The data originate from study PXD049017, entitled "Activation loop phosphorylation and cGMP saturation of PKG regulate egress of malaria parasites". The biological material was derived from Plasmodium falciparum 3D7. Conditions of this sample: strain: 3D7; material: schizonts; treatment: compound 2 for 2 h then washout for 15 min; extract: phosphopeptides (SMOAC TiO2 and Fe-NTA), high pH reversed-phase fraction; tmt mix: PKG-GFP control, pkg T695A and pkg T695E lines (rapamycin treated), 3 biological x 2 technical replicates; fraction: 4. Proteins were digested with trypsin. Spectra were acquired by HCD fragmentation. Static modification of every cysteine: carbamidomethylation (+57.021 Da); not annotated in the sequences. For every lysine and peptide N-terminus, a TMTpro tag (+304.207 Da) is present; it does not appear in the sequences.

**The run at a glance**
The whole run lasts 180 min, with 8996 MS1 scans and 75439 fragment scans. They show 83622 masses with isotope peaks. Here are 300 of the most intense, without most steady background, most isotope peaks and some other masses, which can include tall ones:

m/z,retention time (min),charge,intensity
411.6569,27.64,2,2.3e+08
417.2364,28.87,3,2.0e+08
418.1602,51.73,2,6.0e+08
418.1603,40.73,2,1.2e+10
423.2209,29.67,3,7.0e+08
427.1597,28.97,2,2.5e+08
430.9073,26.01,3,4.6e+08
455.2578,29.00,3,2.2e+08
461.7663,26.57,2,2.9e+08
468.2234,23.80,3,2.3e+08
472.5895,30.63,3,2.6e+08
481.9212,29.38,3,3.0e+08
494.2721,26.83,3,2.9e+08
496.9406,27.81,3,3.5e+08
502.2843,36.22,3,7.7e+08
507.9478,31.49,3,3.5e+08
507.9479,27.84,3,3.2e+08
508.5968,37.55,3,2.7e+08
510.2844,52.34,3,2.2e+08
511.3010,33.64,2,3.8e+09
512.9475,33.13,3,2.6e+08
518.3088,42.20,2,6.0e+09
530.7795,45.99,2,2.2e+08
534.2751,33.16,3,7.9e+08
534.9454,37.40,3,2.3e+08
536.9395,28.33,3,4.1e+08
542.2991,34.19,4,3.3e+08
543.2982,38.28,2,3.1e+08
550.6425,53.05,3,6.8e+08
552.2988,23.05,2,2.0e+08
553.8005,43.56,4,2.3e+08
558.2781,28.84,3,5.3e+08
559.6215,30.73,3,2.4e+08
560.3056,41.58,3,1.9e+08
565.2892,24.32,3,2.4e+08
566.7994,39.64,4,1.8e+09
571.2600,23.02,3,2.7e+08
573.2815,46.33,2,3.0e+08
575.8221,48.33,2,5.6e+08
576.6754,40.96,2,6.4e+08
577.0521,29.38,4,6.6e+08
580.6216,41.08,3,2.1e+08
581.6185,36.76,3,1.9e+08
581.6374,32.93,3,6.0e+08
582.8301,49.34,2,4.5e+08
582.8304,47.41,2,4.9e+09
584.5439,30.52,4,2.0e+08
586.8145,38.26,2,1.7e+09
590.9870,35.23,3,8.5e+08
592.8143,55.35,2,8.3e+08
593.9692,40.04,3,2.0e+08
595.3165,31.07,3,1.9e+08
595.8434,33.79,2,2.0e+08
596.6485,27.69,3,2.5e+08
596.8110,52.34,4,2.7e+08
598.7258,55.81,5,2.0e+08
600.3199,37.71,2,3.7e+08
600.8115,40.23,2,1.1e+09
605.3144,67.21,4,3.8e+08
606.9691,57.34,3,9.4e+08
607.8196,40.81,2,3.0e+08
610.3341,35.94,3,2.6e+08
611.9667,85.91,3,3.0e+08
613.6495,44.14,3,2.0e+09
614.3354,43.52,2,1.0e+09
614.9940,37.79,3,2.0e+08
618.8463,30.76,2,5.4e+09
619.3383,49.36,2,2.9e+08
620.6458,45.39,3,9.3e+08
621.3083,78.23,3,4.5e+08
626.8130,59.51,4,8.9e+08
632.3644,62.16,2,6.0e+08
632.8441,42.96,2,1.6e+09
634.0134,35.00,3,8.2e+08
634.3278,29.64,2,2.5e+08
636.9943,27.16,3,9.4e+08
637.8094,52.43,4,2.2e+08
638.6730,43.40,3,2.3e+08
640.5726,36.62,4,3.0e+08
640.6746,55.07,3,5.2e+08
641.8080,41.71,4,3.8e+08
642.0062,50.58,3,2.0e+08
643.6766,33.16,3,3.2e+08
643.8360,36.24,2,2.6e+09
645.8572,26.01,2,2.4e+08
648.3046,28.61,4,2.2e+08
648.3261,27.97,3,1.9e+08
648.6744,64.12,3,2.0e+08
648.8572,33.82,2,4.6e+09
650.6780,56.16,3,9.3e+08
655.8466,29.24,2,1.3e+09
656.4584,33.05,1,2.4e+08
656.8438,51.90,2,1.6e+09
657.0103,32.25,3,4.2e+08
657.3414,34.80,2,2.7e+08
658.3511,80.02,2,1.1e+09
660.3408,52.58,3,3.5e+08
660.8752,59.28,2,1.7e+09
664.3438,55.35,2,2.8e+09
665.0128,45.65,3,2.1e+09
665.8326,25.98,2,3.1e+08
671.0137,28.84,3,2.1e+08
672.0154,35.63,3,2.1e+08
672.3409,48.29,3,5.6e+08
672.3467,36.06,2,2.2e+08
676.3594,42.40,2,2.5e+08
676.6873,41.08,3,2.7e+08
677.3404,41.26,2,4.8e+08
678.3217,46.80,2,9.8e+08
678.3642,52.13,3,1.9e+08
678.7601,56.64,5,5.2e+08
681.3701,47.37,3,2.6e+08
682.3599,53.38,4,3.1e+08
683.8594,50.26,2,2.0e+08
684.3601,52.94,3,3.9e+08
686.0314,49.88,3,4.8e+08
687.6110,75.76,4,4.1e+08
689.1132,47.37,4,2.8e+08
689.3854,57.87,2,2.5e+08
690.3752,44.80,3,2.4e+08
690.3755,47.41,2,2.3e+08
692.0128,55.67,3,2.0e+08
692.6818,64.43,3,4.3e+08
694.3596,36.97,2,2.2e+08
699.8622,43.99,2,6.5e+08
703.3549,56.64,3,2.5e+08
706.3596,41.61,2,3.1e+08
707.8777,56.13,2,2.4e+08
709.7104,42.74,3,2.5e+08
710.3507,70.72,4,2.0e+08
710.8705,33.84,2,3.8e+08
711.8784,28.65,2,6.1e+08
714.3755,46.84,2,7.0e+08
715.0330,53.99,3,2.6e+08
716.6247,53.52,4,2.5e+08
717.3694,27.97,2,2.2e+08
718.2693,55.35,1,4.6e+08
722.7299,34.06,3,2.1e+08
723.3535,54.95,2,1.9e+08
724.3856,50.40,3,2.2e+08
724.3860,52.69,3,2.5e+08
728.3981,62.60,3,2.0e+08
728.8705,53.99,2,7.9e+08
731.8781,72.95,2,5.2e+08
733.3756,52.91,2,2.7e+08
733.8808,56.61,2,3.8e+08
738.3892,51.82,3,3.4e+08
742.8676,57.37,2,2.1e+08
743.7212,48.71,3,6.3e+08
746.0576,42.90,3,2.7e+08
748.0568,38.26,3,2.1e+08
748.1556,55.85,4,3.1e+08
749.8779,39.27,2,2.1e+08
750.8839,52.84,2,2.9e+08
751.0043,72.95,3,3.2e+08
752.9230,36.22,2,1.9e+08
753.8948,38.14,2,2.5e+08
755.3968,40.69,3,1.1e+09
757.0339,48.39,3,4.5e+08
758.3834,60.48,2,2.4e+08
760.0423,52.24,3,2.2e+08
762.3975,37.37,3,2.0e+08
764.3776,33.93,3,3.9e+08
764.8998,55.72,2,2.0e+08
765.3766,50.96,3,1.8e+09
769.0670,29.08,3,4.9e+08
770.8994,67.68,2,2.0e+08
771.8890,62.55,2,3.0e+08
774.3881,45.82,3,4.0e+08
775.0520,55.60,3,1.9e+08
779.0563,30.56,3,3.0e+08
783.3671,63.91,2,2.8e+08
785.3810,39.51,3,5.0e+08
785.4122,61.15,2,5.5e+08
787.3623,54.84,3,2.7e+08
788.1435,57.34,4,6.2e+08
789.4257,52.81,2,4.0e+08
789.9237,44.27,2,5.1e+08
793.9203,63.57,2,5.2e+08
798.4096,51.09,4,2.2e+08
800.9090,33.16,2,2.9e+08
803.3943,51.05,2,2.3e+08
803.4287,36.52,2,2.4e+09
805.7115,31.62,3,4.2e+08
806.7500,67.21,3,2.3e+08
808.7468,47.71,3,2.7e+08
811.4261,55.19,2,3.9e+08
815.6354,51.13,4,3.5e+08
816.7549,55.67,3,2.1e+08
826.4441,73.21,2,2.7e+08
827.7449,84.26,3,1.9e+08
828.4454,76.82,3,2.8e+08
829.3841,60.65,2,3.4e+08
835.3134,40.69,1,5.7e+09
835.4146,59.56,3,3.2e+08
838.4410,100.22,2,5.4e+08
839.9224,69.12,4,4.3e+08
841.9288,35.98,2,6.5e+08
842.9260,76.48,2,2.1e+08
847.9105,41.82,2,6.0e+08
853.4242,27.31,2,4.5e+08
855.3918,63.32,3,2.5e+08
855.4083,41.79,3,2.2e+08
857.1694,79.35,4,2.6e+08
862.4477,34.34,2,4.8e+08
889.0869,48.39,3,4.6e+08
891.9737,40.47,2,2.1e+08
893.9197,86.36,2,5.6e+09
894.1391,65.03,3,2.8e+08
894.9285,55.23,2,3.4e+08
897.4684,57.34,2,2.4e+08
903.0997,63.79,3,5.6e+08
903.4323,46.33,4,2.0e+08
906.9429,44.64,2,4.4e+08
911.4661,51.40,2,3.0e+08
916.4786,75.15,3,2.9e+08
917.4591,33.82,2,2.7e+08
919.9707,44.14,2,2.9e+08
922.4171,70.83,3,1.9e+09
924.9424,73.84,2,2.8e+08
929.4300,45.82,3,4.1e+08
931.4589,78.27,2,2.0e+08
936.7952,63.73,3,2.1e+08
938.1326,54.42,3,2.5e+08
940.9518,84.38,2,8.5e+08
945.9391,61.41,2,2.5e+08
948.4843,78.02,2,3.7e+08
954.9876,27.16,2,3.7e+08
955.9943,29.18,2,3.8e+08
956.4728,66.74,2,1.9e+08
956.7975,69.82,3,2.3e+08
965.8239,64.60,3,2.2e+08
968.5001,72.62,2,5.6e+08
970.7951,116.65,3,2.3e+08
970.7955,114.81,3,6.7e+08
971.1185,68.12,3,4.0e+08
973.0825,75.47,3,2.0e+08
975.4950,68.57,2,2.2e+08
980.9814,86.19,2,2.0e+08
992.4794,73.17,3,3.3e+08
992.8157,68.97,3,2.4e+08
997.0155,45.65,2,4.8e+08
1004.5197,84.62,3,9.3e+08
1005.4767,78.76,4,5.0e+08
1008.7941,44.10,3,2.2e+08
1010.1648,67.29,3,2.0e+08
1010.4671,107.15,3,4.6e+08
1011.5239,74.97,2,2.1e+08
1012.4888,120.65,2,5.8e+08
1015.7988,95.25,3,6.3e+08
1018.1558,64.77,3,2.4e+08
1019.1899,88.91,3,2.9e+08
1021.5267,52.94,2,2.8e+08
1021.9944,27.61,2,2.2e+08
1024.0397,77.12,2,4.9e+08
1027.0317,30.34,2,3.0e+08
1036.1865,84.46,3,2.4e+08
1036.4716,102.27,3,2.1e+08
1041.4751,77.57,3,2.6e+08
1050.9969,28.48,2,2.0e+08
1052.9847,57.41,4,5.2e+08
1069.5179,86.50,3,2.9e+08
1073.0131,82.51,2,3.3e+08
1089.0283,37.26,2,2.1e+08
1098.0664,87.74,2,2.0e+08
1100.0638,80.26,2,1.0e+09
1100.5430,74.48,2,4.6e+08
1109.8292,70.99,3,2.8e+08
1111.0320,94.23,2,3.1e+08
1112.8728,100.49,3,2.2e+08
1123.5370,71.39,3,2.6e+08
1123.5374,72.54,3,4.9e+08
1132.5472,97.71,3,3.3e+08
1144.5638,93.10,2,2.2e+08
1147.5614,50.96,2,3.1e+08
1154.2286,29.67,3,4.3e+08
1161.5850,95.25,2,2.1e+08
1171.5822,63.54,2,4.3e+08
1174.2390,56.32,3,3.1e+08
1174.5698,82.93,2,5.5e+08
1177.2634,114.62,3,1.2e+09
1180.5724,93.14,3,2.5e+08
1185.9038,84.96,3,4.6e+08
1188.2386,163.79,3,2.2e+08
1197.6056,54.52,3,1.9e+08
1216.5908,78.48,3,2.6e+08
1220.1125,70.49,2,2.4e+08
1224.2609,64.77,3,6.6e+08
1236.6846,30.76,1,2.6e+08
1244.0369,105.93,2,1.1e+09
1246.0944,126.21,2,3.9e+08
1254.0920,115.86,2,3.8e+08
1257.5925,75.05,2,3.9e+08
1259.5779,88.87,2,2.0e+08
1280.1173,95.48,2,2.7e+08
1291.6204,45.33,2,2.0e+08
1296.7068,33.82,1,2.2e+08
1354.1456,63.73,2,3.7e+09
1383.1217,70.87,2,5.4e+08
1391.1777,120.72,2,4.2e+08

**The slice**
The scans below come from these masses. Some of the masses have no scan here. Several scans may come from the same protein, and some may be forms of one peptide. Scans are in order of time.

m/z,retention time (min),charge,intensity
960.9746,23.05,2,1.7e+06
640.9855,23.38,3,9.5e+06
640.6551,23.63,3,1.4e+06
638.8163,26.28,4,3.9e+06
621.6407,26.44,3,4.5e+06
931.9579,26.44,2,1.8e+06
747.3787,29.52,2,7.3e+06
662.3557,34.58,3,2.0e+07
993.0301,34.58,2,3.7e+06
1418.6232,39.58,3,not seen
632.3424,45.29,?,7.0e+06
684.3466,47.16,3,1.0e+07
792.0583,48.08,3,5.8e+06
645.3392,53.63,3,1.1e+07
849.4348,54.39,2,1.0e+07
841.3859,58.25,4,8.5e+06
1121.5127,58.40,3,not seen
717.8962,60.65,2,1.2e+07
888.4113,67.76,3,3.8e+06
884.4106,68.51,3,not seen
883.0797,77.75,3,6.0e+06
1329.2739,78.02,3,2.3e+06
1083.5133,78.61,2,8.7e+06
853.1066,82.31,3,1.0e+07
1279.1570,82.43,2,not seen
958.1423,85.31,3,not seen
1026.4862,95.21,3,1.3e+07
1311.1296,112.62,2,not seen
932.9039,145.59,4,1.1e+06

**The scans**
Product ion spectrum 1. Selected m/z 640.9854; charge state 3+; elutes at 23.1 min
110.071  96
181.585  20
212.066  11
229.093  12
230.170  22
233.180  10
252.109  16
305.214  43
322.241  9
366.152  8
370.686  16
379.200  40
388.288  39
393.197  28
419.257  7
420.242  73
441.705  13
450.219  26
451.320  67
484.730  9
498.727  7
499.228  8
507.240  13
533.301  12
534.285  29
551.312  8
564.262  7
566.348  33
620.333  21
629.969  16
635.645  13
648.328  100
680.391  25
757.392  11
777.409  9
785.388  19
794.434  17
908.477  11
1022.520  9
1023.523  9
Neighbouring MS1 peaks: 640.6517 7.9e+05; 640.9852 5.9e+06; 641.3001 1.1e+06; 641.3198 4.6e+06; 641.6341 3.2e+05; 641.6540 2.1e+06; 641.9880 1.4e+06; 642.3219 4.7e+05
Peak labels: imm(H) at 110.071 | int(NN) at 229.093 | int(NH) at 252.109 | intact tag at 305.214 | int(NNH) at 366.152 | b4²⁺ at 393.197 | b1 at 420.242 | b5-NH3²⁺ at 441.705 | b5²⁺ at 450.219 | y1 at 451.320 | b6-NH3²⁺ at 498.727 | b6-NH3²⁺ M+1 at 499.228 | b6²⁺ at 507.240 | b2 at 534.285 | b7²⁺ at 564.262 | y2 at 566.348 | a3 at 620.333 | b3 at 648.328 | y3 at 680.391 | a4 at 757.392 | y4-NH3 at 777.409 | b4 at 785.388 | y4 at 794.434 | y5 at 908.477 | y6 at 1022.520 | y6 M+1 at 1023.523
Best candidate: N(+0.98)NNHNNNNNDK (toss-up) or NN(+0.98)NHNNNNNDK (long shot) or NNN(+0.98)HNNNNNDK (long shot)

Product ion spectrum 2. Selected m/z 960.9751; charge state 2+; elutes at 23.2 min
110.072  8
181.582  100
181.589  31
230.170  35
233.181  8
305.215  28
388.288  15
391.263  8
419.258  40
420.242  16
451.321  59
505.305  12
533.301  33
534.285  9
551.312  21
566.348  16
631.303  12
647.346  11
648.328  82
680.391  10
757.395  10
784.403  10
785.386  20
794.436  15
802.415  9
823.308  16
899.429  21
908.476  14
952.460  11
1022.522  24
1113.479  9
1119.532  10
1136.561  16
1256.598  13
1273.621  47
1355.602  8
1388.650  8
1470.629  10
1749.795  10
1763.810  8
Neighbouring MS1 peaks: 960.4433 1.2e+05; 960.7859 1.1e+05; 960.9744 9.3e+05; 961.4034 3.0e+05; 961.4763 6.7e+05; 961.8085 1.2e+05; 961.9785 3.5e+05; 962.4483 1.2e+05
Peak labels: imm(H) at 110.072 | intact tag at 305.215 | a1 at 391.263 | b1 at 419.258 | y1 at 451.321 | a2 at 505.305 | b2 at 533.301 | y2 at 566.348 | b3-NH3 at 631.303 | b3 at 648.328 | y3 at 680.391 | a4 at 757.395 | b4 at 785.386 | y4 at 794.436 | b5 at 899.429 | y5 at 908.476 | parent-NH3²⁺ at 952.460 | y6 at 1022.522 | y7-NH3 at 1119.532 | y7 at 1136.561 | y8-NH3 at 1256.598 | y8 at 1273.621 | b9 at 1355.602 | y9 at 1388.650 | b10 at 1470.629
Best candidate: NNN(+0.98)HNNNNNDK (very likely)

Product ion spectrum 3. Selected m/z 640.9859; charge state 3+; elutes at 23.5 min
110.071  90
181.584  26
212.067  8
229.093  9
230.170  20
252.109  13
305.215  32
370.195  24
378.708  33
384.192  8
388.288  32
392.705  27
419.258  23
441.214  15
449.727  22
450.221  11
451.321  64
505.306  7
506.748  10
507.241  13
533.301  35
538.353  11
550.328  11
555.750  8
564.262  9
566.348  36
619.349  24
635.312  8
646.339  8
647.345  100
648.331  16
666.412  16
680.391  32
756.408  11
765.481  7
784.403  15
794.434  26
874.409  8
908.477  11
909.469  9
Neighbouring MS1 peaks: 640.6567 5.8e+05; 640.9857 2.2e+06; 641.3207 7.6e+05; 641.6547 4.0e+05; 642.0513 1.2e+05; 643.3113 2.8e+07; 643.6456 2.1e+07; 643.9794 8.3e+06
Peak labels: imm(H) at 110.071 | int(NN) at 229.093 | int(NH) at 252.109 | intact tag at 305.215 | b4-NH3²⁺ at 384.192 | b4²⁺ at 392.705 | b1 at 419.258 | b5-NH3²⁺ at 441.214 | b5²⁺ at 449.727 | y1 at 451.321 | a2 at 505.306 | b6²⁺ at 507.241 | b2 at 533.301 | b7-NH3²⁺ at 555.750 | b7²⁺ at 564.262 | y2 at 566.348 | a3 at 619.349 | parent-NH3³⁺ at 635.312 | b3 at 647.345 | y3 at 680.391 | a4 at 756.408 | b4 at 784.403 | y4 at 794.434 | y5 at 908.477
Best candidate: NNNHNN(+0.98)NNNDK (toss-up) or NNNHNNN(+0.98)NNDK (long shot) or NNNHN(+0.98)NNNNDK (long shot)

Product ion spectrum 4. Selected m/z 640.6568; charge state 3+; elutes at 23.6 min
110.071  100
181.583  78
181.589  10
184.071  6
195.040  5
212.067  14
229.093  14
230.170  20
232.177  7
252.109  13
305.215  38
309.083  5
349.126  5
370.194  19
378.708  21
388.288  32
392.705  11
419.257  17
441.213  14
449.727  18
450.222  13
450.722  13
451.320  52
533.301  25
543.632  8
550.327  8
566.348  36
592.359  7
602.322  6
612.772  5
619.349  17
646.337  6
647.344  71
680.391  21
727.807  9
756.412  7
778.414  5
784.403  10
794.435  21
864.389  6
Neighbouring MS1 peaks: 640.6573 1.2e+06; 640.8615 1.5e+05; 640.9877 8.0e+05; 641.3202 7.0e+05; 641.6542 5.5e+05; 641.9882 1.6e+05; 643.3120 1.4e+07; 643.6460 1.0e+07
Relative to scan 2, this peptide measures about 0.99 Da lighter. Recurring here: scan 2's b1, b2, y1, y2, y3 and y4. Shifted by that mass: that scan's b3 to 647.344, b4 to 784.403.
Peak labels: imm(H) at 110.071 | int(NN) at 229.093 | int(NH) at 252.109 | intact tag at 305.215 | b4²⁺ at 392.705 | b1 at 419.257 | b5-NH3²⁺ at 441.213 | b5²⁺ at 449.727 | y1 at 451.320 | b2 at 533.301 | y2 at 566.348 | a3 at 619.349 | b3 at 647.344 | y3 at 680.391 | a4 at 756.412 | b4 at 784.403 | y4 at 794.435
Best candidate: NNNHNNNNNDK (near certain)

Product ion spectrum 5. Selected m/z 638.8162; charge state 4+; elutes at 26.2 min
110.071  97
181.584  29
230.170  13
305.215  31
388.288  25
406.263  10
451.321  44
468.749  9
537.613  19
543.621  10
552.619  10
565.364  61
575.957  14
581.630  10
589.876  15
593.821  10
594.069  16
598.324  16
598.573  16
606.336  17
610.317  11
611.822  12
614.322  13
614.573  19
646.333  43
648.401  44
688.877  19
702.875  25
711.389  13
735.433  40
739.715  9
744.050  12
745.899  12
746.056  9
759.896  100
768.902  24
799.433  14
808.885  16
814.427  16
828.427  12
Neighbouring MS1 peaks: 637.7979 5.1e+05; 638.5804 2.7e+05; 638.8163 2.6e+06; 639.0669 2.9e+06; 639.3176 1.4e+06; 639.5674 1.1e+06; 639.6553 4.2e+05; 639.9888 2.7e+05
Peak labels: imm(H) at 110.071 | intact tag at 305.215 | b1 at 406.263 | y1 at 451.321 | y5²⁺ at 468.749 | y2 at 565.364 | b8²⁺ at 611.822 | parent-H3PO4⁴⁺ at 614.322 | parent-H3PO4⁴⁺ M+1 at 614.573 | b9-H3PO4²⁺ at 646.333 | y3-CH4SO at 648.401 | b10-H3PO4²⁺ at 702.875 | y4-CH4SO at 735.433 | b11-H3PO4²⁺ at 759.896 | y4 at 799.433 | b11²⁺ at 808.885 | b12-H3PO4²⁺ at 828.427
Best candidate: TTTTERNNS(+79.97)INHSM(+15.99)NK (very likely) or TT(+79.97)TTERNNSINHSM(+15.99)NK (long shot)

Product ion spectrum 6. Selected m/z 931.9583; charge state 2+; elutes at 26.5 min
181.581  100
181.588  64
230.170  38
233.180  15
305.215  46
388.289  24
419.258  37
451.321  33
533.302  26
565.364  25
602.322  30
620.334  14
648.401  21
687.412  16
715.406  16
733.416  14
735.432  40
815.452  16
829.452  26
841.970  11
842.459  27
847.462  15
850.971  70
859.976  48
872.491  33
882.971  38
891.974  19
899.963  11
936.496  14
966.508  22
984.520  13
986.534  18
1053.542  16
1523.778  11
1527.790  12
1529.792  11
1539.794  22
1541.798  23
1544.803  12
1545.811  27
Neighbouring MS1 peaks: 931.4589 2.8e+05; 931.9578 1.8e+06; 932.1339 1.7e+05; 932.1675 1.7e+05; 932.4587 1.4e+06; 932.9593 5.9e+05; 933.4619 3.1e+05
Peak labels: intact tag at 305.215 | b1 at 419.258 | y1 at 451.321 | b2 at 533.302 | y2 at 565.364 | b3-H2O at 602.322 | b3 at 620.334 | y3-CH4SO at 648.401 | b4-H2O at 715.406 | b4 at 733.416 | b5-H2O at 829.452 | b5 at 847.462 | parent-H3PO4²⁺ at 882.971 | parent-CH4SO²⁺ at 899.963 | b6-H2O at 966.508 | b6 at 984.520 | b7-H3PO4 at 1053.542
Best candidate: NNSINHS(+79.97)M(+15.99)NK (near certain)

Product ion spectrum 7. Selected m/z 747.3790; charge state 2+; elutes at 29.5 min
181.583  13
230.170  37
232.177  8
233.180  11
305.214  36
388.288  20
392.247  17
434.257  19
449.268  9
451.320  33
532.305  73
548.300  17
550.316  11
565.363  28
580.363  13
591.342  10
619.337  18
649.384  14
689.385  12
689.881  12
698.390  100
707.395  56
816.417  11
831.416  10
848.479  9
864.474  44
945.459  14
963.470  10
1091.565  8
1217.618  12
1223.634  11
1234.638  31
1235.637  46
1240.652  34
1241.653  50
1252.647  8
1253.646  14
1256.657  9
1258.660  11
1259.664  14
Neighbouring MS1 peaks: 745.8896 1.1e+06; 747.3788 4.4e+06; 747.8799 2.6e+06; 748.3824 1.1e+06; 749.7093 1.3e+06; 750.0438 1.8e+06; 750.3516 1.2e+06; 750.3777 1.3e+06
Peak labels: intact tag at 305.214 | b1 at 392.247 | b2 at 449.268 | y1 at 451.320 | b3-H3PO4 at 532.305 | y2 at 565.363 | parent-H3PO4²⁺ at 698.390 | b6-H3PO4 at 831.416 | y5 at 864.474 | b7-H3PO4 at 945.459
Best candidate: SGT(+79.97)PSDNK (very likely) or ENAQS(+79.97)EK (long shot)

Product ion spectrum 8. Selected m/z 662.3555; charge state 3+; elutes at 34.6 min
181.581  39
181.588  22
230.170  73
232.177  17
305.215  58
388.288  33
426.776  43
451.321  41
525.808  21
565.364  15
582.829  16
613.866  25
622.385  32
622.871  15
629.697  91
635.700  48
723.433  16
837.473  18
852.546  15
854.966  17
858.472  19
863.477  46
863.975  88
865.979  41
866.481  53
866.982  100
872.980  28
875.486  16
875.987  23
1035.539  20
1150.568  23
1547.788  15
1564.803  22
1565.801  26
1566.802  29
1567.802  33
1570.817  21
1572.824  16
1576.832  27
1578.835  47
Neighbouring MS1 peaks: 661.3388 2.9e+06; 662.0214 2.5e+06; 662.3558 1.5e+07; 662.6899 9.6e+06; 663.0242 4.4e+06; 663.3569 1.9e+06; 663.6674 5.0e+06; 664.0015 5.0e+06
Peak labels: intact tag at 305.215 | b2²⁺ at 426.776 | y1 at 451.321 | b4-H3PO4²⁺ at 525.808 | y2 at 565.364 | b5-H3PO4²⁺ at 582.829 | y3 at 622.385 | parent-H3PO4³⁺ at 629.697 | y4 at 723.433 | y5 at 837.473 | b2 at 852.546 | y7-H3PO4 at 1035.539 | y8-H3PO4 at 1150.568
Best candidate: KDES(+79.97)NTGNK (near certain)

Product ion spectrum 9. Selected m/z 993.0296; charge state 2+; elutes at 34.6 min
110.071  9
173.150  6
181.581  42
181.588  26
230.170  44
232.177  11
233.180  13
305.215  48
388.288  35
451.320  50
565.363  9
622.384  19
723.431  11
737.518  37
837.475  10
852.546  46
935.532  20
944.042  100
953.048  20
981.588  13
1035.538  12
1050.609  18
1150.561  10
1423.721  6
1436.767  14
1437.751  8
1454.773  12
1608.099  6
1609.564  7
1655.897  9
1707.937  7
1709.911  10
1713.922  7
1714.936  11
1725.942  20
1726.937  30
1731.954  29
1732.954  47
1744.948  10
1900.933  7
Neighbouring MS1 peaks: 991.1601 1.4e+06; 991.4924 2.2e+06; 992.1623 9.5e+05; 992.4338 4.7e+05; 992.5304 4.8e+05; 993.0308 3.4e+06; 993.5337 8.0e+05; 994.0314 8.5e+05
Same neutral mass as scan 8, in a different charge state and at about the same time. The peaks in common include scan 8's b2, y1, y2, y3, y4 and y5.
Peak labels: intact tag at 305.215 | y1 at 451.320 | y2 at 565.363 | y3 at 622.384 | y4 at 723.431 | b1 at 737.518 | y5 at 837.475 | b2 at 852.546 | parent-H3PO4²⁺ at 944.042 | b3 at 981.588 | y7-H3PO4 at 1035.538 | b4-H3PO4 at 1050.609 | y8-H3PO4 at 1150.561 | b8-H3PO4 at 1436.767
Best candidate: KDES(+79.97)NTGNK (near certain)

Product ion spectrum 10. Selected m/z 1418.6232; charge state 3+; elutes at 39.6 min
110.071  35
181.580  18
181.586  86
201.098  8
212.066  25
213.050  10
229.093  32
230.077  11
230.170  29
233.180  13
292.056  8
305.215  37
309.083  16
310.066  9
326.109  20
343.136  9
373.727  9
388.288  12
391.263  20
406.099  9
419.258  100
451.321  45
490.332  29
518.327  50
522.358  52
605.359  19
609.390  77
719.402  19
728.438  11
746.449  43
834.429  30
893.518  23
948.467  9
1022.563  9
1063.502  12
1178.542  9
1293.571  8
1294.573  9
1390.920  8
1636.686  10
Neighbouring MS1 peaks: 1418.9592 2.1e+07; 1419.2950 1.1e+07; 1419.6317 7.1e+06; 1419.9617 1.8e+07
Peak labels: imm(H) at 110.071 | int(NN-CO) at 201.098 | int(NN) at 229.093 | int(ND) at 230.077 | intact tag at 305.215 | int(NNN) at 343.136 | y4²⁺ at 373.727 | a1 at 391.263 | b1 at 419.258 | y1 at 451.321 | a2 at 490.332 | b2 at 518.327 | y2 at 522.358 | b3 at 605.359 | y3 at 609.390 | b4 at 719.402 | y4-H2O at 728.438 | y4 at 746.449 | b5 at 834.429 | y5 at 893.518 | b6 at 948.467 | y6 at 1022.563 | b7 at 1063.502
Best candidate: NVSNDNDNDNDNNNNDNNNNNNINNNEFHSAK (very likely)

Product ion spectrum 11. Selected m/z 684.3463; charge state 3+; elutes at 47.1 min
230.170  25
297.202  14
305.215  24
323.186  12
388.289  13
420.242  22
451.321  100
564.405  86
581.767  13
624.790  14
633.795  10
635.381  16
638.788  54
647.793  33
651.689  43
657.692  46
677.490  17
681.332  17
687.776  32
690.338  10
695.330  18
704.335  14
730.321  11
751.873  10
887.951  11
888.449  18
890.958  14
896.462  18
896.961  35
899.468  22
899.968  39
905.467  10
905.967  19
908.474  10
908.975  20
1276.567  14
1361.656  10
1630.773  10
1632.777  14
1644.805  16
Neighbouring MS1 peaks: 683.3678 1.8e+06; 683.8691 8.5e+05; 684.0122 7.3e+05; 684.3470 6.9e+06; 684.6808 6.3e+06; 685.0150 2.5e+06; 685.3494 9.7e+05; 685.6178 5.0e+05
Peak labels: intact tag at 305.215 | b3-H3PO4²⁺ at 323.186 | b1 at 420.242 | y1 at 451.321 | y2 at 564.405 | b7-H3PO4²⁺ at 581.767 | b8-H3PO4²⁺ at 638.788 | parent-H3PO4³⁺ at 651.689 | y3 at 677.490 | b8²⁺ at 687.776 | b9-H3PO4²⁺ at 695.330 | b10-H3PO4²⁺ at 751.873 | b5-H3PO4 at 888.449 | b8-H3PO4 at 1276.567
Best candidate: DRS(+79.97)ENCNNIIK (near certain)

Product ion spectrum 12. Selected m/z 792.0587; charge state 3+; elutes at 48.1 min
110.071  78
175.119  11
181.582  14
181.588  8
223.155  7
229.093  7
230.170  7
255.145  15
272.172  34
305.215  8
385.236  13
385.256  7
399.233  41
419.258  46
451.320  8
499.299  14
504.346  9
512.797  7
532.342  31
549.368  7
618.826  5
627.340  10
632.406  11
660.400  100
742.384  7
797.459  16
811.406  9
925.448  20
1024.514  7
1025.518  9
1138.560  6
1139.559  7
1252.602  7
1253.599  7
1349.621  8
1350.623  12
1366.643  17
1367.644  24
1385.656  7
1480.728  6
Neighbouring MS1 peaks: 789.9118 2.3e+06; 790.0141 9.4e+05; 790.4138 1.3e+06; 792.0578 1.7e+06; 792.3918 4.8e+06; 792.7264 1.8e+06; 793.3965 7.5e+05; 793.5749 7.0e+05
Peak labels: imm(H) at 110.071 | y1 at 175.119 | int(NN) at 229.093 | y2-NH3 at 255.145 | y2 at 272.172 | intact tag at 305.215 | y3 at 385.256 | b4²⁺ at 399.233 | b1 at 419.258 | y4 at 499.299 | a2 at 504.346 | b6²⁺ at 512.797 | b2 at 532.342 | a3 at 632.406 | b3 at 660.400 | y6 at 742.384 | b4 at 797.459 | y7-H3PO4 at 811.406 | y8-H3PO4 at 925.448 | y9-H3PO4 at 1024.514 | y9-H3PO4 M+1 at 1025.518 | y10-H3PO4 at 1138.560 | y10-H3PO4 M+1 at 1139.559 | y11-H3PO4 at 1252.602 | y11-H3PO4 M+1 at 1253.599 | y12-H3PO4 at 1366.643 | y12-H3PO4 M+1 at 1367.644
Best candidate: NIQHINNNVNS(+79.97)NENIPR (near certain)

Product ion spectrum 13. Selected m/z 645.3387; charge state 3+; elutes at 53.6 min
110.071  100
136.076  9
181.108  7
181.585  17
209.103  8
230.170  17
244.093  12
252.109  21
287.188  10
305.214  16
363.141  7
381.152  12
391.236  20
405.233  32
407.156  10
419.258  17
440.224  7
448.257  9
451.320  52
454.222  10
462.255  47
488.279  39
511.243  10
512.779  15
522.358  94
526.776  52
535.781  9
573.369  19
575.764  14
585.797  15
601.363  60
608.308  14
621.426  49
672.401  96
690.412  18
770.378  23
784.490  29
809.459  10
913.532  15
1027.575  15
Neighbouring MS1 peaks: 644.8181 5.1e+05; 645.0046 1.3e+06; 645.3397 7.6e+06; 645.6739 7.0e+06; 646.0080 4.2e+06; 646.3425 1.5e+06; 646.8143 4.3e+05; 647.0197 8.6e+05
Peak labels: imm(H) at 110.071 | imm(Y) at 136.076 | int(AH-CO) at 181.108 | int(AH) at 209.103 | int(NE) at 244.093 | int(HN) at 252.109 | intact tag at 305.214 | int(HNE-H2O) at 363.141 | int(HNE) at 381.152 | b5-H3PO4²⁺ at 405.233 | int(NEY) at 407.156 | b1 at 419.258 | y1 at 451.320 | b5²⁺ at 454.222 | b6-H3PO4²⁺ at 462.255 | b2-H3PO4 at 488.279 | b6²⁺ at 511.243 | y2 at 522.358 | b7-H3PO4²⁺ at 526.776 | b7²⁺ at 575.764 | b3-H3PO4 at 601.363 | b8-H3PO4²⁺ at 608.308 | y3 at 621.426 | b4-H3PO4 at 672.401 | b4 at 770.378 | y4 at 784.490 | b5-H3PO4 at 809.459 | y5 at 913.532 | y6 at 1027.575
Best candidate: NS(+79.97)LAHNEYVAK (near certain)

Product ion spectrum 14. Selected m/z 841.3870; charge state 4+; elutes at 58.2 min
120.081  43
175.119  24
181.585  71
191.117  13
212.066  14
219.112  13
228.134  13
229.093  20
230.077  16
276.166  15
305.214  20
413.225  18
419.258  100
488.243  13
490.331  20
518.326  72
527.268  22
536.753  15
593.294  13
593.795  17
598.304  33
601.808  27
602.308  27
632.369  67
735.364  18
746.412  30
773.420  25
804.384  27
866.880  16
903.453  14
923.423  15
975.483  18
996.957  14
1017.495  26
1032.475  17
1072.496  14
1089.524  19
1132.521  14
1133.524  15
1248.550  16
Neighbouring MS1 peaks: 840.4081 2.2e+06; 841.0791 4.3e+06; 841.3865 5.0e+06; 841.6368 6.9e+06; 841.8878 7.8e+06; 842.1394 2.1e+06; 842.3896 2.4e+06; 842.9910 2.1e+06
Peak labels: imm(F) at 120.081 | y1 at 175.119 | int(AF-CO) at 191.117 | int(AF) at 219.112 | int(NL) at 228.134 | int(NN) at 229.093 | int(ND) at 230.077 | y2 at 276.166 | intact tag at 305.214 | y3 at 413.225 | b1 at 419.258 | a2 at 490.331 | b2 at 518.326 | y4 at 527.268 | y5 at 598.304 | b3 at 632.369 | y6 at 735.364 | b4 at 746.412 | y7-H3PO4 at 804.384 | y8-H3PO4 at 903.453 | b6 at 975.483 | y9-H3PO4 at 1017.495 | b7-NH3 at 1072.496 | b7 at 1089.524 | y10-H3PO4 at 1132.521 | y10-H3PO4 M+1 at 1133.524
Best candidate: NVNNNDNLAFLNNQQDDNVS(+79.97)HANHTR (near certain)

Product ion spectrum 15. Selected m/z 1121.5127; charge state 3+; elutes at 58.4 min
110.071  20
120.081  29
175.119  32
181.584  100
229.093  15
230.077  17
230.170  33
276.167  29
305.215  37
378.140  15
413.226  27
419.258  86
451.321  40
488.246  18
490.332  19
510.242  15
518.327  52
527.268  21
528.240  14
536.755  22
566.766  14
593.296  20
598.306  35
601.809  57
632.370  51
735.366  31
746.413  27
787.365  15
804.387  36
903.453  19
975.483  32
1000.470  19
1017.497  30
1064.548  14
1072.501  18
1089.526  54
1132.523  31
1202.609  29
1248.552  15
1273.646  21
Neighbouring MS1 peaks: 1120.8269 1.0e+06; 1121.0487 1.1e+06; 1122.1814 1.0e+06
The same neutral mass as scan 14, in a different charge state and at about the same time. Shared peaks include scan 14's b6, b7, y1, y2, y3, y4, y5 and y6.
Peak labels: imm(H) at 110.071 | imm(F) at 120.081 | y1 at 175.119 | int(NN) at 229.093 | int(ND) at 230.077 | y2 at 276.167 | intact tag at 305.215 | y3 at 413.226 | b1 at 419.258 | a2 at 490.332 | y4-NH3 at 510.242 | b2 at 518.327 | y4 at 527.268 | y10-H3PO4²⁺ at 566.766 | y5 at 598.306 | b3 at 632.370 | y6 at 735.366 | b4 at 746.413 | y7-H3PO4 at 804.387 | y8-H3PO4 at 903.453 | b6 at 975.483 | y9-H3PO4 at 1017.497 | b7-NH3 at 1072.501 | b7 at 1089.526 | y10-H3PO4 at 1132.523 | b8 at 1202.609 | b9 at 1273.646
Best candidate: NVNNNDNLAFLNNQQDDNVS(+79.97)HANHTR (near certain)

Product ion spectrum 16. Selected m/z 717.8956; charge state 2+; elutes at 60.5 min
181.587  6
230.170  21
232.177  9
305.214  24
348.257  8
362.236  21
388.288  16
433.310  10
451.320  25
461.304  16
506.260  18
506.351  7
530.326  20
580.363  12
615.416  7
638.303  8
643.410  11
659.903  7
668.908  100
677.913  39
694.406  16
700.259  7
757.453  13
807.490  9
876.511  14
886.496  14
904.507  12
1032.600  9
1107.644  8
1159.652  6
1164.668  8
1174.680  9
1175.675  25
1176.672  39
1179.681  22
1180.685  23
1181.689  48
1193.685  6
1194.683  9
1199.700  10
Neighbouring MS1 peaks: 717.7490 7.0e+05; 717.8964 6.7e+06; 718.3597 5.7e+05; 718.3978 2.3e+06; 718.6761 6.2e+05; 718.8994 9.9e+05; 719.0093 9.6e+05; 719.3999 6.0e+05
Peak labels: intact tag at 305.214 | b1 at 362.236 | a2 at 433.310 | y1 at 451.320 | b2 at 461.304 | b3-H3PO4 at 530.326 | y2 at 580.363 | b4-H3PO4 at 643.410 | parent-H3PO4²⁺ at 668.908 | y3 at 694.406 | b5-H3PO4 at 757.453 | y4 at 807.490 | y5-H3PO4 at 876.511 | b6-H3PO4 at 886.496
Best candidate: GVS(+79.97)LNEK (near certain)

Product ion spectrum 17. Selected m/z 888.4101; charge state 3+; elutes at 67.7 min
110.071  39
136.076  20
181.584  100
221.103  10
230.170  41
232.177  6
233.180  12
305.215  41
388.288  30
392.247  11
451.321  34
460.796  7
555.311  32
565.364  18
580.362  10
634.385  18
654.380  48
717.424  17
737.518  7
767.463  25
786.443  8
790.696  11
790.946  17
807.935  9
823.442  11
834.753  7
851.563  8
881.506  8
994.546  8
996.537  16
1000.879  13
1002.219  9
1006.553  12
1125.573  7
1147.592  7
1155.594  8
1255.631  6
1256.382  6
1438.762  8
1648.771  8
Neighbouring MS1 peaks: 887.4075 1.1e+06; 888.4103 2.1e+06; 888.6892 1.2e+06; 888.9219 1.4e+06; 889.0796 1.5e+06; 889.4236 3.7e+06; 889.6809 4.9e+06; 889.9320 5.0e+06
Peak labels: imm(H) at 110.071 | imm(Y) at 136.076 | intact tag at 305.215 | b1 at 392.247 | y1 at 451.321 | b2 at 555.311 | y2 at 565.364 | y3-H3PO4 at 634.385 | b3 at 654.380 | b4 at 767.463 | b5 at 881.506 | b6 at 996.537 | b7 at 1125.573
Best candidate: SYVLNDEETYEHM(+15.99)S(+79.97)NK (near certain)

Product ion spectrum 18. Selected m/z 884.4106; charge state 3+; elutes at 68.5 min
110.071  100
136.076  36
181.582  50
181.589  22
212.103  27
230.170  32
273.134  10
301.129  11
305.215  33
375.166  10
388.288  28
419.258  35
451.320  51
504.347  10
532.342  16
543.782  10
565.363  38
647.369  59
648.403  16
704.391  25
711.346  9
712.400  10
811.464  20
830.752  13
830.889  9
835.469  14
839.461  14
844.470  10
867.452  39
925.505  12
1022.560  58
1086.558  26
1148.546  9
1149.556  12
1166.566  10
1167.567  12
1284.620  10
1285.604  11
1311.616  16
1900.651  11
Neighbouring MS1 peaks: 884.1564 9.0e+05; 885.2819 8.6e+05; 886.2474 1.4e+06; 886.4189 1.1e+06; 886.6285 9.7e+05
Peak labels: imm(H) at 110.071 | imm(Y) at 136.076 | int(PN) at 212.103 | int(YH-CO) at 273.134 | int(YH) at 301.129 | intact tag at 305.215 | int(PNY) at 375.166 | b1 at 419.258 | y1 at 451.320 | a2 at 504.347 | b2 at 532.342 | y6²⁺ at 543.782 | y2 at 565.363 | b3 at 647.369 | y3-CH4SO at 648.403 | b4 at 704.391 | y3 at 712.400 | y4-CH4SO at 811.464 | a5 at 839.461 | b5 at 867.452 | y5-CH4SO at 925.505 | y6-CH4SO at 1022.560 | y6 at 1086.558 | b8-H3PO4 at 1166.566 | b8-H3PO4 M+1 at 1167.567
Best candidate: NIDGYTS(+79.97)EYHPNYM(+15.99)NK with an M+1 precursor (likely) or NIDGYT(+79.97)SEYHPNYM(+15.99)NK with an M+1 precursor (long shot) or NIDGYTSEY(+79.97)HPNYM(+15.99)NK with an M+1 precursor (long shot)

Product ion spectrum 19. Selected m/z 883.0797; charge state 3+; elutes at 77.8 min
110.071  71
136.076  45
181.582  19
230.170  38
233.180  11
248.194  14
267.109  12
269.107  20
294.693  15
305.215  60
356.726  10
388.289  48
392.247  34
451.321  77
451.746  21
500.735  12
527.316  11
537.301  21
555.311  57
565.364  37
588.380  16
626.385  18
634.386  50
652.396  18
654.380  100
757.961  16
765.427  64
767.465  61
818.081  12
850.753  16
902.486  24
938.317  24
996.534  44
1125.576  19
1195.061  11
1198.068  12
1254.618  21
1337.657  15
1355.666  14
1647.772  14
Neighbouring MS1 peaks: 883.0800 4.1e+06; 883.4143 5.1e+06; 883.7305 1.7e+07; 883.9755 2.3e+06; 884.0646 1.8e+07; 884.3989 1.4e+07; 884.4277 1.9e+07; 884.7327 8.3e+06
Compared with scan 17, this peptide measures about 15.99 Da lighter. Recurring here: scan 17's b1, b2, b3, b4, b6, b7, y1 and y2.
Peak labels: imm(H) at 110.071 | imm(Y) at 136.076 | int(EH) at 267.109 | int(HM) at 269.107 | intact tag at 305.215 | b1 at 392.247 | y1 at 451.321 | y5-H3PO4²⁺ at 451.746 | y5²⁺ at 500.735 | a2 at 527.316 | b2-H2O at 537.301 | b2 at 555.311 | y2 at 565.364 | a3 at 626.385 | y3-H3PO4 at 634.386 | b3 at 654.380 | y4-H3PO4 at 765.427 | b4 at 767.465 | y5-H3PO4 at 902.486 | b6 at 996.534 | b7 at 1125.576 | b8 at 1254.618 | b9-H2O at 1337.657 | b9 at 1355.666 | b11 at 1647.772
Best candidate: SYVLNDEETYEHMS(+79.97)NK (near certain)

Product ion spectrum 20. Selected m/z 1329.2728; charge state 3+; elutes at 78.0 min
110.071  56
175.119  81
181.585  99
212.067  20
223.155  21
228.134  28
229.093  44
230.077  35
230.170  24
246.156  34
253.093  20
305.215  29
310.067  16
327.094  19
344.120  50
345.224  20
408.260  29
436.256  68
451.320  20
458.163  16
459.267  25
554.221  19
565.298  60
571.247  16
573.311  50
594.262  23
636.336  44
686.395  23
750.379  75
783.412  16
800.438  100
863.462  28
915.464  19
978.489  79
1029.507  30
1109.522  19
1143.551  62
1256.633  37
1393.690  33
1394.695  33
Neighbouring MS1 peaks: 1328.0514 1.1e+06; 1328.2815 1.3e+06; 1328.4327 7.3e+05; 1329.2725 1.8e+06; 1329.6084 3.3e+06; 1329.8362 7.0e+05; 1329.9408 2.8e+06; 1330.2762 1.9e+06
Peak labels: imm(H) at 110.071 | y1 at 175.119 | int(NL) at 228.134 | int(NN) at 229.093 | int(ND) at 230.077 | y2 at 246.156 | int(DH) at 253.093 | intact tag at 305.215 | int(NND) at 344.120 | y3 at 345.224 | a1 at 408.260 | b1 at 436.256 | int(NNDN) at 458.163 | y4 at 459.267 | b2 at 565.298 | y5 at 573.311 | b3 at 636.336 | y6 at 686.395 | b4 at 750.379 | y7-NH3 at 783.412 | y7 at 800.438 | b5 at 863.462 | y8 at 915.464 | b6 at 978.489 | y9 at 1029.507 | b7 at 1109.522 | y10 at 1143.551 | y11 at 1256.633 | y12 at 1393.690 | y12 M+1 at 1394.695
Best candidate: MEANLDMNNDNINNDNINNDHLNNDNINNVAR (near certain)

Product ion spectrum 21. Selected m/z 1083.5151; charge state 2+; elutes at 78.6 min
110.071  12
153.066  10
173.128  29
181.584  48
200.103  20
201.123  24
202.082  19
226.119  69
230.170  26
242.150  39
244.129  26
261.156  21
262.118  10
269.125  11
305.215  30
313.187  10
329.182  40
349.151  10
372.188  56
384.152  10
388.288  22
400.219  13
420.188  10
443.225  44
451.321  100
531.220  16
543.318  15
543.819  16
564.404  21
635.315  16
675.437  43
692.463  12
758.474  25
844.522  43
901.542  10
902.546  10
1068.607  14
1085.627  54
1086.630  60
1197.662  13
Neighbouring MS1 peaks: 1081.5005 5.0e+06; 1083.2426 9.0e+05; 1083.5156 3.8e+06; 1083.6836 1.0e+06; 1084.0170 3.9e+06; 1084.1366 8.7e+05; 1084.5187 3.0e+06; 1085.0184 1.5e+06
Peak labels: no ion series assigned
Best candidate: unknown

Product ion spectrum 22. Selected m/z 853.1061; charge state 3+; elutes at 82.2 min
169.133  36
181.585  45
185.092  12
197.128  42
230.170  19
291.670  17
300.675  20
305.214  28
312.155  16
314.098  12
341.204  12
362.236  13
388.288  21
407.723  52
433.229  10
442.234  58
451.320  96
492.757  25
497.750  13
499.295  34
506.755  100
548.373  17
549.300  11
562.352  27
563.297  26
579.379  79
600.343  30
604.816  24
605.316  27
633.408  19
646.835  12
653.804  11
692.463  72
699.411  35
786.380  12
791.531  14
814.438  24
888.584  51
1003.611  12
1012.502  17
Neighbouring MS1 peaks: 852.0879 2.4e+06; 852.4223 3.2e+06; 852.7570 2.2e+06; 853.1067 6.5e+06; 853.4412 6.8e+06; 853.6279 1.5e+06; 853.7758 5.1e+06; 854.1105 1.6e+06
Peak labels: int(PV-CO) at 169.133 | int(PV) at 197.128 | b3-H2O²⁺ at 291.670 | b3²⁺ at 300.675 | intact tag at 305.214 | int(DPV) at 312.155 | b4-H2O²⁺ at 341.204 | b1 at 362.236 | b5²⁺ at 407.723 | b6-H3PO4²⁺ at 442.234 | y1 at 451.320 | b2 at 499.295 | b7-H3PO4²⁺ at 506.755 | y2-NH3 at 562.352 | b8-H3PO4²⁺ at 563.297 | y2 at 579.379 | b3 at 600.343 | b9-H2O²⁺ at 653.804 | y3 at 692.463 | b4 at 699.411 | b12-H3PO4²⁺ at 786.380 | y4 at 791.531 | b5 at 814.438 | y5 at 888.584 | y6 at 1003.611 | b7-H3PO4 at 1012.502
Best candidate: GHTVDS(+79.97)ELTTEDPVIQK (near certain)

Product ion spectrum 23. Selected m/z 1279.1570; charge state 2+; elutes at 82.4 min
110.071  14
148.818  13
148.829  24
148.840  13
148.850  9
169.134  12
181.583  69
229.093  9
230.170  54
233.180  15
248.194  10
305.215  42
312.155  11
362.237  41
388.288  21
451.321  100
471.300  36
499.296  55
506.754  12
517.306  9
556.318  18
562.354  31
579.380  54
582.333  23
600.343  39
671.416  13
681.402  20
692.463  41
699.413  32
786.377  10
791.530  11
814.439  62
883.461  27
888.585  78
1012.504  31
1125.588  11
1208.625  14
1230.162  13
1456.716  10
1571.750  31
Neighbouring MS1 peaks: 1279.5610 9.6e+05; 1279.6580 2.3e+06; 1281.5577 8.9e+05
Same neutral mass as scan 22, in a different charge state and at about the same time. The peaks in common include scan 22's b3, b4, b5, y1, y2, y3, y4 and y5.
Peak labels: imm(H) at 110.071 | intact tag at 305.215 | int(DPV) at 312.155 | b1 at 362.237 | y1 at 451.321 | a2 at 471.300 | b2 at 499.296 | y2-NH3 at 562.354 | y2 at 579.380 | b3-H2O at 582.333 | b3 at 600.343 | a4 at 671.416 | b4-H2O at 681.402 | y3 at 692.463 | b4 at 699.413 | b12-H3PO4²⁺ at 786.377 | y4 at 791.530 | b5 at 814.439 | b6-H3PO4 at 883.461 | y5 at 888.585 | b7-H3PO4 at 1012.504 | b8-H3PO4 at 1125.588 | parent-H3PO4²⁺ at 1230.162 | b11-H3PO4 at 1456.716 | b12-H3PO4 at 1571.750
Best candidate: GHTVDS(+79.97)ELTTEDPVIQK (very likely)

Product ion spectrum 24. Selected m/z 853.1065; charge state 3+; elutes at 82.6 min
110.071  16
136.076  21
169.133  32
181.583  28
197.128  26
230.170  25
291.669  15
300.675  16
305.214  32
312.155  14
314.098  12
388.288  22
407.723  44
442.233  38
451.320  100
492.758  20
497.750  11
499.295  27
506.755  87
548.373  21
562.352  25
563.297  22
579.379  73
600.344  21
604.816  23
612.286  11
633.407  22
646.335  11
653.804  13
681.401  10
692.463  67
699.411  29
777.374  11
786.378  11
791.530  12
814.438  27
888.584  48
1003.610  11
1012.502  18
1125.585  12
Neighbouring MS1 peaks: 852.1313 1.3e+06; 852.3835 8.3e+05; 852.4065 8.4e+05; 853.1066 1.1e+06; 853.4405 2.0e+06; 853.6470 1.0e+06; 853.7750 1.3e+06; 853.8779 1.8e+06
The same precursor as scan 22 and at about the same time. Recurring here: that scan's b5, b5²⁺, y1, y2, y3, y4, y5 and y6.
Peak labels: imm(H) at 110.071 | int(PV-CO) at 169.133 | int(PV) at 197.128 | b3-H2O²⁺ at 291.669 | b3²⁺ at 300.675 | intact tag at 305.214 | int(DPV) at 312.155 | b5²⁺ at 407.723 | b6-H3PO4²⁺ at 442.233 | y1 at 451.320 | b2 at 499.295 | b7-H3PO4²⁺ at 506.755 | y2-NH3 at 562.352 | b8-H3PO4²⁺ at 563.297 | y2 at 579.379 | b3 at 600.344 | b8²⁺ at 612.286 | b9-H2O²⁺ at 653.804 | b4-H2O at 681.401 | y3 at 692.463 | b4 at 699.411 | b12-H3PO4²⁺ at 786.378 | y4 at 791.530 | b5 at 814.438 | y5 at 888.584 | y6 at 1003.610 | b7-H3PO4 at 1012.502 | b8-H3PO4 at 1125.585
Best candidate: GHTVDS(+79.97)ELTTEDPVIQK (near certain)

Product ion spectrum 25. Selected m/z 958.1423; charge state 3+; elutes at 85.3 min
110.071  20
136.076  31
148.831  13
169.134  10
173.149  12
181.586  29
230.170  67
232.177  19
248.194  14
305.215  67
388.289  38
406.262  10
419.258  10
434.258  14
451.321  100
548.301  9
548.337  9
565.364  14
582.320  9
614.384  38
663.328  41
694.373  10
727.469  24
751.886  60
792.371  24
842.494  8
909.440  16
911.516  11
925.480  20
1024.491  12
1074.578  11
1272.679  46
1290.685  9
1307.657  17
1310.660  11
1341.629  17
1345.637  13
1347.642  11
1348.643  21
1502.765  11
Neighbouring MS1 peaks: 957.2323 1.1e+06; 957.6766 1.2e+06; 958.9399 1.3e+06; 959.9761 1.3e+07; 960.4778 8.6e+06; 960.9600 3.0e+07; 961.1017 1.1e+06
Peak labels: imm(Y) at 136.076 | intact tag at 305.215 | a1 at 406.262 | b1 at 434.258 | y1 at 451.321 | b2 at 548.301 | int(KD) at 548.337 | y2 at 614.384 | b3 at 663.328 | b6²⁺ at 694.373 | y3 at 727.469 | b7²⁺ at 751.886 | b4 at 792.371 | y4 at 842.494 | y5-H3PO4 at 911.516 | parent-H3PO4³⁺ at 925.480 | b12-H3PO4²⁺ at 1024.491 | y6-H3PO4 at 1074.578 | y8-H3PO4 at 1272.679 | b7 at 1502.765
Best candidate: ENDEYKDPTYS(+79.97)DIYK (very likely)

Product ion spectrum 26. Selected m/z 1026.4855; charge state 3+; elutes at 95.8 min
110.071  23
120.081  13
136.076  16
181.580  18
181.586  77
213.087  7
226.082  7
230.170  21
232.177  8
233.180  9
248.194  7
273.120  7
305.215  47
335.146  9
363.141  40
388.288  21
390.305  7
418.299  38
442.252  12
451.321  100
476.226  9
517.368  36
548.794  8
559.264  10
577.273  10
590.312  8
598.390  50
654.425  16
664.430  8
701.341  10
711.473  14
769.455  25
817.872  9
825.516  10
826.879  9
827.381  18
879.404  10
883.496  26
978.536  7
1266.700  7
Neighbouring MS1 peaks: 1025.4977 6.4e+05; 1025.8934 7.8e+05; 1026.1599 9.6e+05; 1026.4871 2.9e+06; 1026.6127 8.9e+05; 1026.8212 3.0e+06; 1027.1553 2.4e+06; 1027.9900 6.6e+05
Peak labels: no ion series assigned
Best candidate: not identified

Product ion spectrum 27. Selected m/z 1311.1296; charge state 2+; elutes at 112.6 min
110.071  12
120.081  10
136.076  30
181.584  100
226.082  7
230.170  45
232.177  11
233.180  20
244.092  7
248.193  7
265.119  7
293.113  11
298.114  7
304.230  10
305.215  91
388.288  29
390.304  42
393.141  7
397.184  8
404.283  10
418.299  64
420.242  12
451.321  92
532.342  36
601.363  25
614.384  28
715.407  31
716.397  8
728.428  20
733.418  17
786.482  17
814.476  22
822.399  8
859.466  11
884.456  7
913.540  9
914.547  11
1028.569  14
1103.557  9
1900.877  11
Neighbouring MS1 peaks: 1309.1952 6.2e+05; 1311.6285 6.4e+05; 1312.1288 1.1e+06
Peak labels: imm(Y) at 136.076 | int(EN-H2O) at 226.082 | int(EN) at 244.092 | int(TY) at 265.119 | int(YE) at 293.113 | intact tag at 305.215 | a1 at 390.304 | b1 at 418.299 | y1 at 451.321 | b2 at 532.342 | b3-H3PO4 at 601.363 | y2 at 614.384 | b4-H3PO4 at 715.407 | y3 at 728.428 | b5-H3PO4 at 814.476 | y4 at 859.466 | b6-H3PO4 at 913.540 | b6-H3PO4 M+1 at 914.547 | b7-H3PO4 at 1028.569
Best candidate: INS(+79.97)NVVDTYEENMNYK (near certain)

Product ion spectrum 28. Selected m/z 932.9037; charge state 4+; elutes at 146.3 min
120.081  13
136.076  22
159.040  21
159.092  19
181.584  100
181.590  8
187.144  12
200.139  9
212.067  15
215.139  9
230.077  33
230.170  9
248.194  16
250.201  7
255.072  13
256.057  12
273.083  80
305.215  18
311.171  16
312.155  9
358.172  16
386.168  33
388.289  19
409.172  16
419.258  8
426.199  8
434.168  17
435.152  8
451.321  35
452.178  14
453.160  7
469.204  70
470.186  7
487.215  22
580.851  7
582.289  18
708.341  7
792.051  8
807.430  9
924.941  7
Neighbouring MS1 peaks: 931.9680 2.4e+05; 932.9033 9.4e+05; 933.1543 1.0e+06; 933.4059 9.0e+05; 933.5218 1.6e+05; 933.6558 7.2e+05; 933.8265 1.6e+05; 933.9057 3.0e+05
Peak labels: no ion series assigned
Best candidate: no reliable match

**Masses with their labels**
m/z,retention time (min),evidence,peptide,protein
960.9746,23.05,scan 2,NNN(+0.98)HNNNNNDK,Uncharacterized protein (Q8I259)
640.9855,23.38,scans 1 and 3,N(+0.98)NNHNNNNNDK (site uncertain),Uncharacterized protein (Q8I259)
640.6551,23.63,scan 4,NNNHNNNNNDK,Uncharacterized protein (Q8I259)
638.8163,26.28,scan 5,TTTTERNNS(+79.97)INHSM(+15.99)NK (site uncertain),Uncharacterized protein (Q8I259)
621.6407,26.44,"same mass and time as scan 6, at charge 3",NNSINHS(+79.97)M(+15.99)NK,Uncharacterized protein (Q8I259)
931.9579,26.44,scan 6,NNSINHS(+79.97)M(+15.99)NK,Uncharacterized protein (Q8I259)
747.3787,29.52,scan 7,SGT(+79.97)PSDNK,Uncharacterized protein (Q8I259)
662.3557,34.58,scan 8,KDES(+79.97)NTGNK,Uncharacterized protein (Q8I259)
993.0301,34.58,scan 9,KDES(+79.97)NTGNK,Uncharacterized protein (Q8I259)
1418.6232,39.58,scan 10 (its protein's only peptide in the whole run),NVSNDNDNDNDNNNNDNNNNNNINNNEFHSAK,CDP-diacylglycerol--glycerol-3-phosphate 3-phosphatidyltransferase (Q8IB37) (rests on one peptide)
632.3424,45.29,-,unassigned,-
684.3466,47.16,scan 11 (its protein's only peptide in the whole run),DRS(+79.97)ENCNNIIK,Uncharacterized protein (Q8I2R1) (rests on one peptide)
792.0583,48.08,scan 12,NIQHINNNVNS(+79.97)NENIPR,Uncharacterized protein (O77357)
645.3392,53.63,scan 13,NS(+79.97)LAHNEYVAK,Uncharacterized protein (O77357)
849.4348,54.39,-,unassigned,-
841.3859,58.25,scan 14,NVNNNDNLAFLNNQQDDNVS(+79.97)HANHTR,Uncharacterized protein (Q8I259)
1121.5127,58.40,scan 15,NVNNNDNLAFLNNQQDDNVS(+79.97)HANHTR,Uncharacterized protein (Q8I259)
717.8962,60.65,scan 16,GVS(+79.97)LNEK,Uncharacterized protein (Q8I259)
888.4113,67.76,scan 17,SYVLNDEETYEHM(+15.99)S(+79.97)NK,Uncharacterized protein (O77357)
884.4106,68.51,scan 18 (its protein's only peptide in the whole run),NIDGYTS(+79.97)EYHPNYM(+15.99)NK with an M+1 precursor (site uncertain),Uncharacterized protein (Q8I2R1) (rests on one peptide)
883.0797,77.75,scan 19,SYVLNDEETYEHMS(+79.97)NK,Uncharacterized protein (O77357)
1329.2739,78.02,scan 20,MEANLDMNNDNINNDNINNDHLNNDNINNVAR,Uncharacterized protein (Q8I259)
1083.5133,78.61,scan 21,unassigned,-
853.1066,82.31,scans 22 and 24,GHTVDS(+79.97)ELTTEDPVIQK,Uncharacterized protein (Q8I259)
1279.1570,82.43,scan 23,GHTVDS(+79.97)ELTTEDPVIQK,Uncharacterized protein (Q8I259)
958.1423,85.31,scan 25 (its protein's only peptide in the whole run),ENDEYKDPTYS(+79.97)DIYK,ORC5 (rests on one peptide)
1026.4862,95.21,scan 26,unassigned,-
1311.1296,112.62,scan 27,INS(+79.97)NVVDTYEENMNYK,Uncharacterized protein (O77357)
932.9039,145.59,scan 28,unassigned,-

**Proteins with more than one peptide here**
- Scans 1, 2, 3, 4, 5, 6, 7, 8, 9, 14, 15, 16, 20, 22, 23 and 24: 9 peptides of Uncharacterized protein (PF3D7_0108300, Q8I259). These scans cover residues 1180-1228, 1236-1243, 1400-1425, 1653-1668, 1948-1956, 2017-2023 and 2108-2118 of its 2221 residues.
- Scans 11 and 18: 2 peptides of Uncharacterized protein (PF3D7_0924600, Q8I2R1). These scans cover residues 1304-1330 of its 2082 residues.
- Scans 12, 13, 17, 19 and 27: 4 peptides of Uncharacterized protein (PF3D7_0310900, O77357). These scans cover residues 333-349, 429-444, 450-465 and 541-551 of its 786 residues.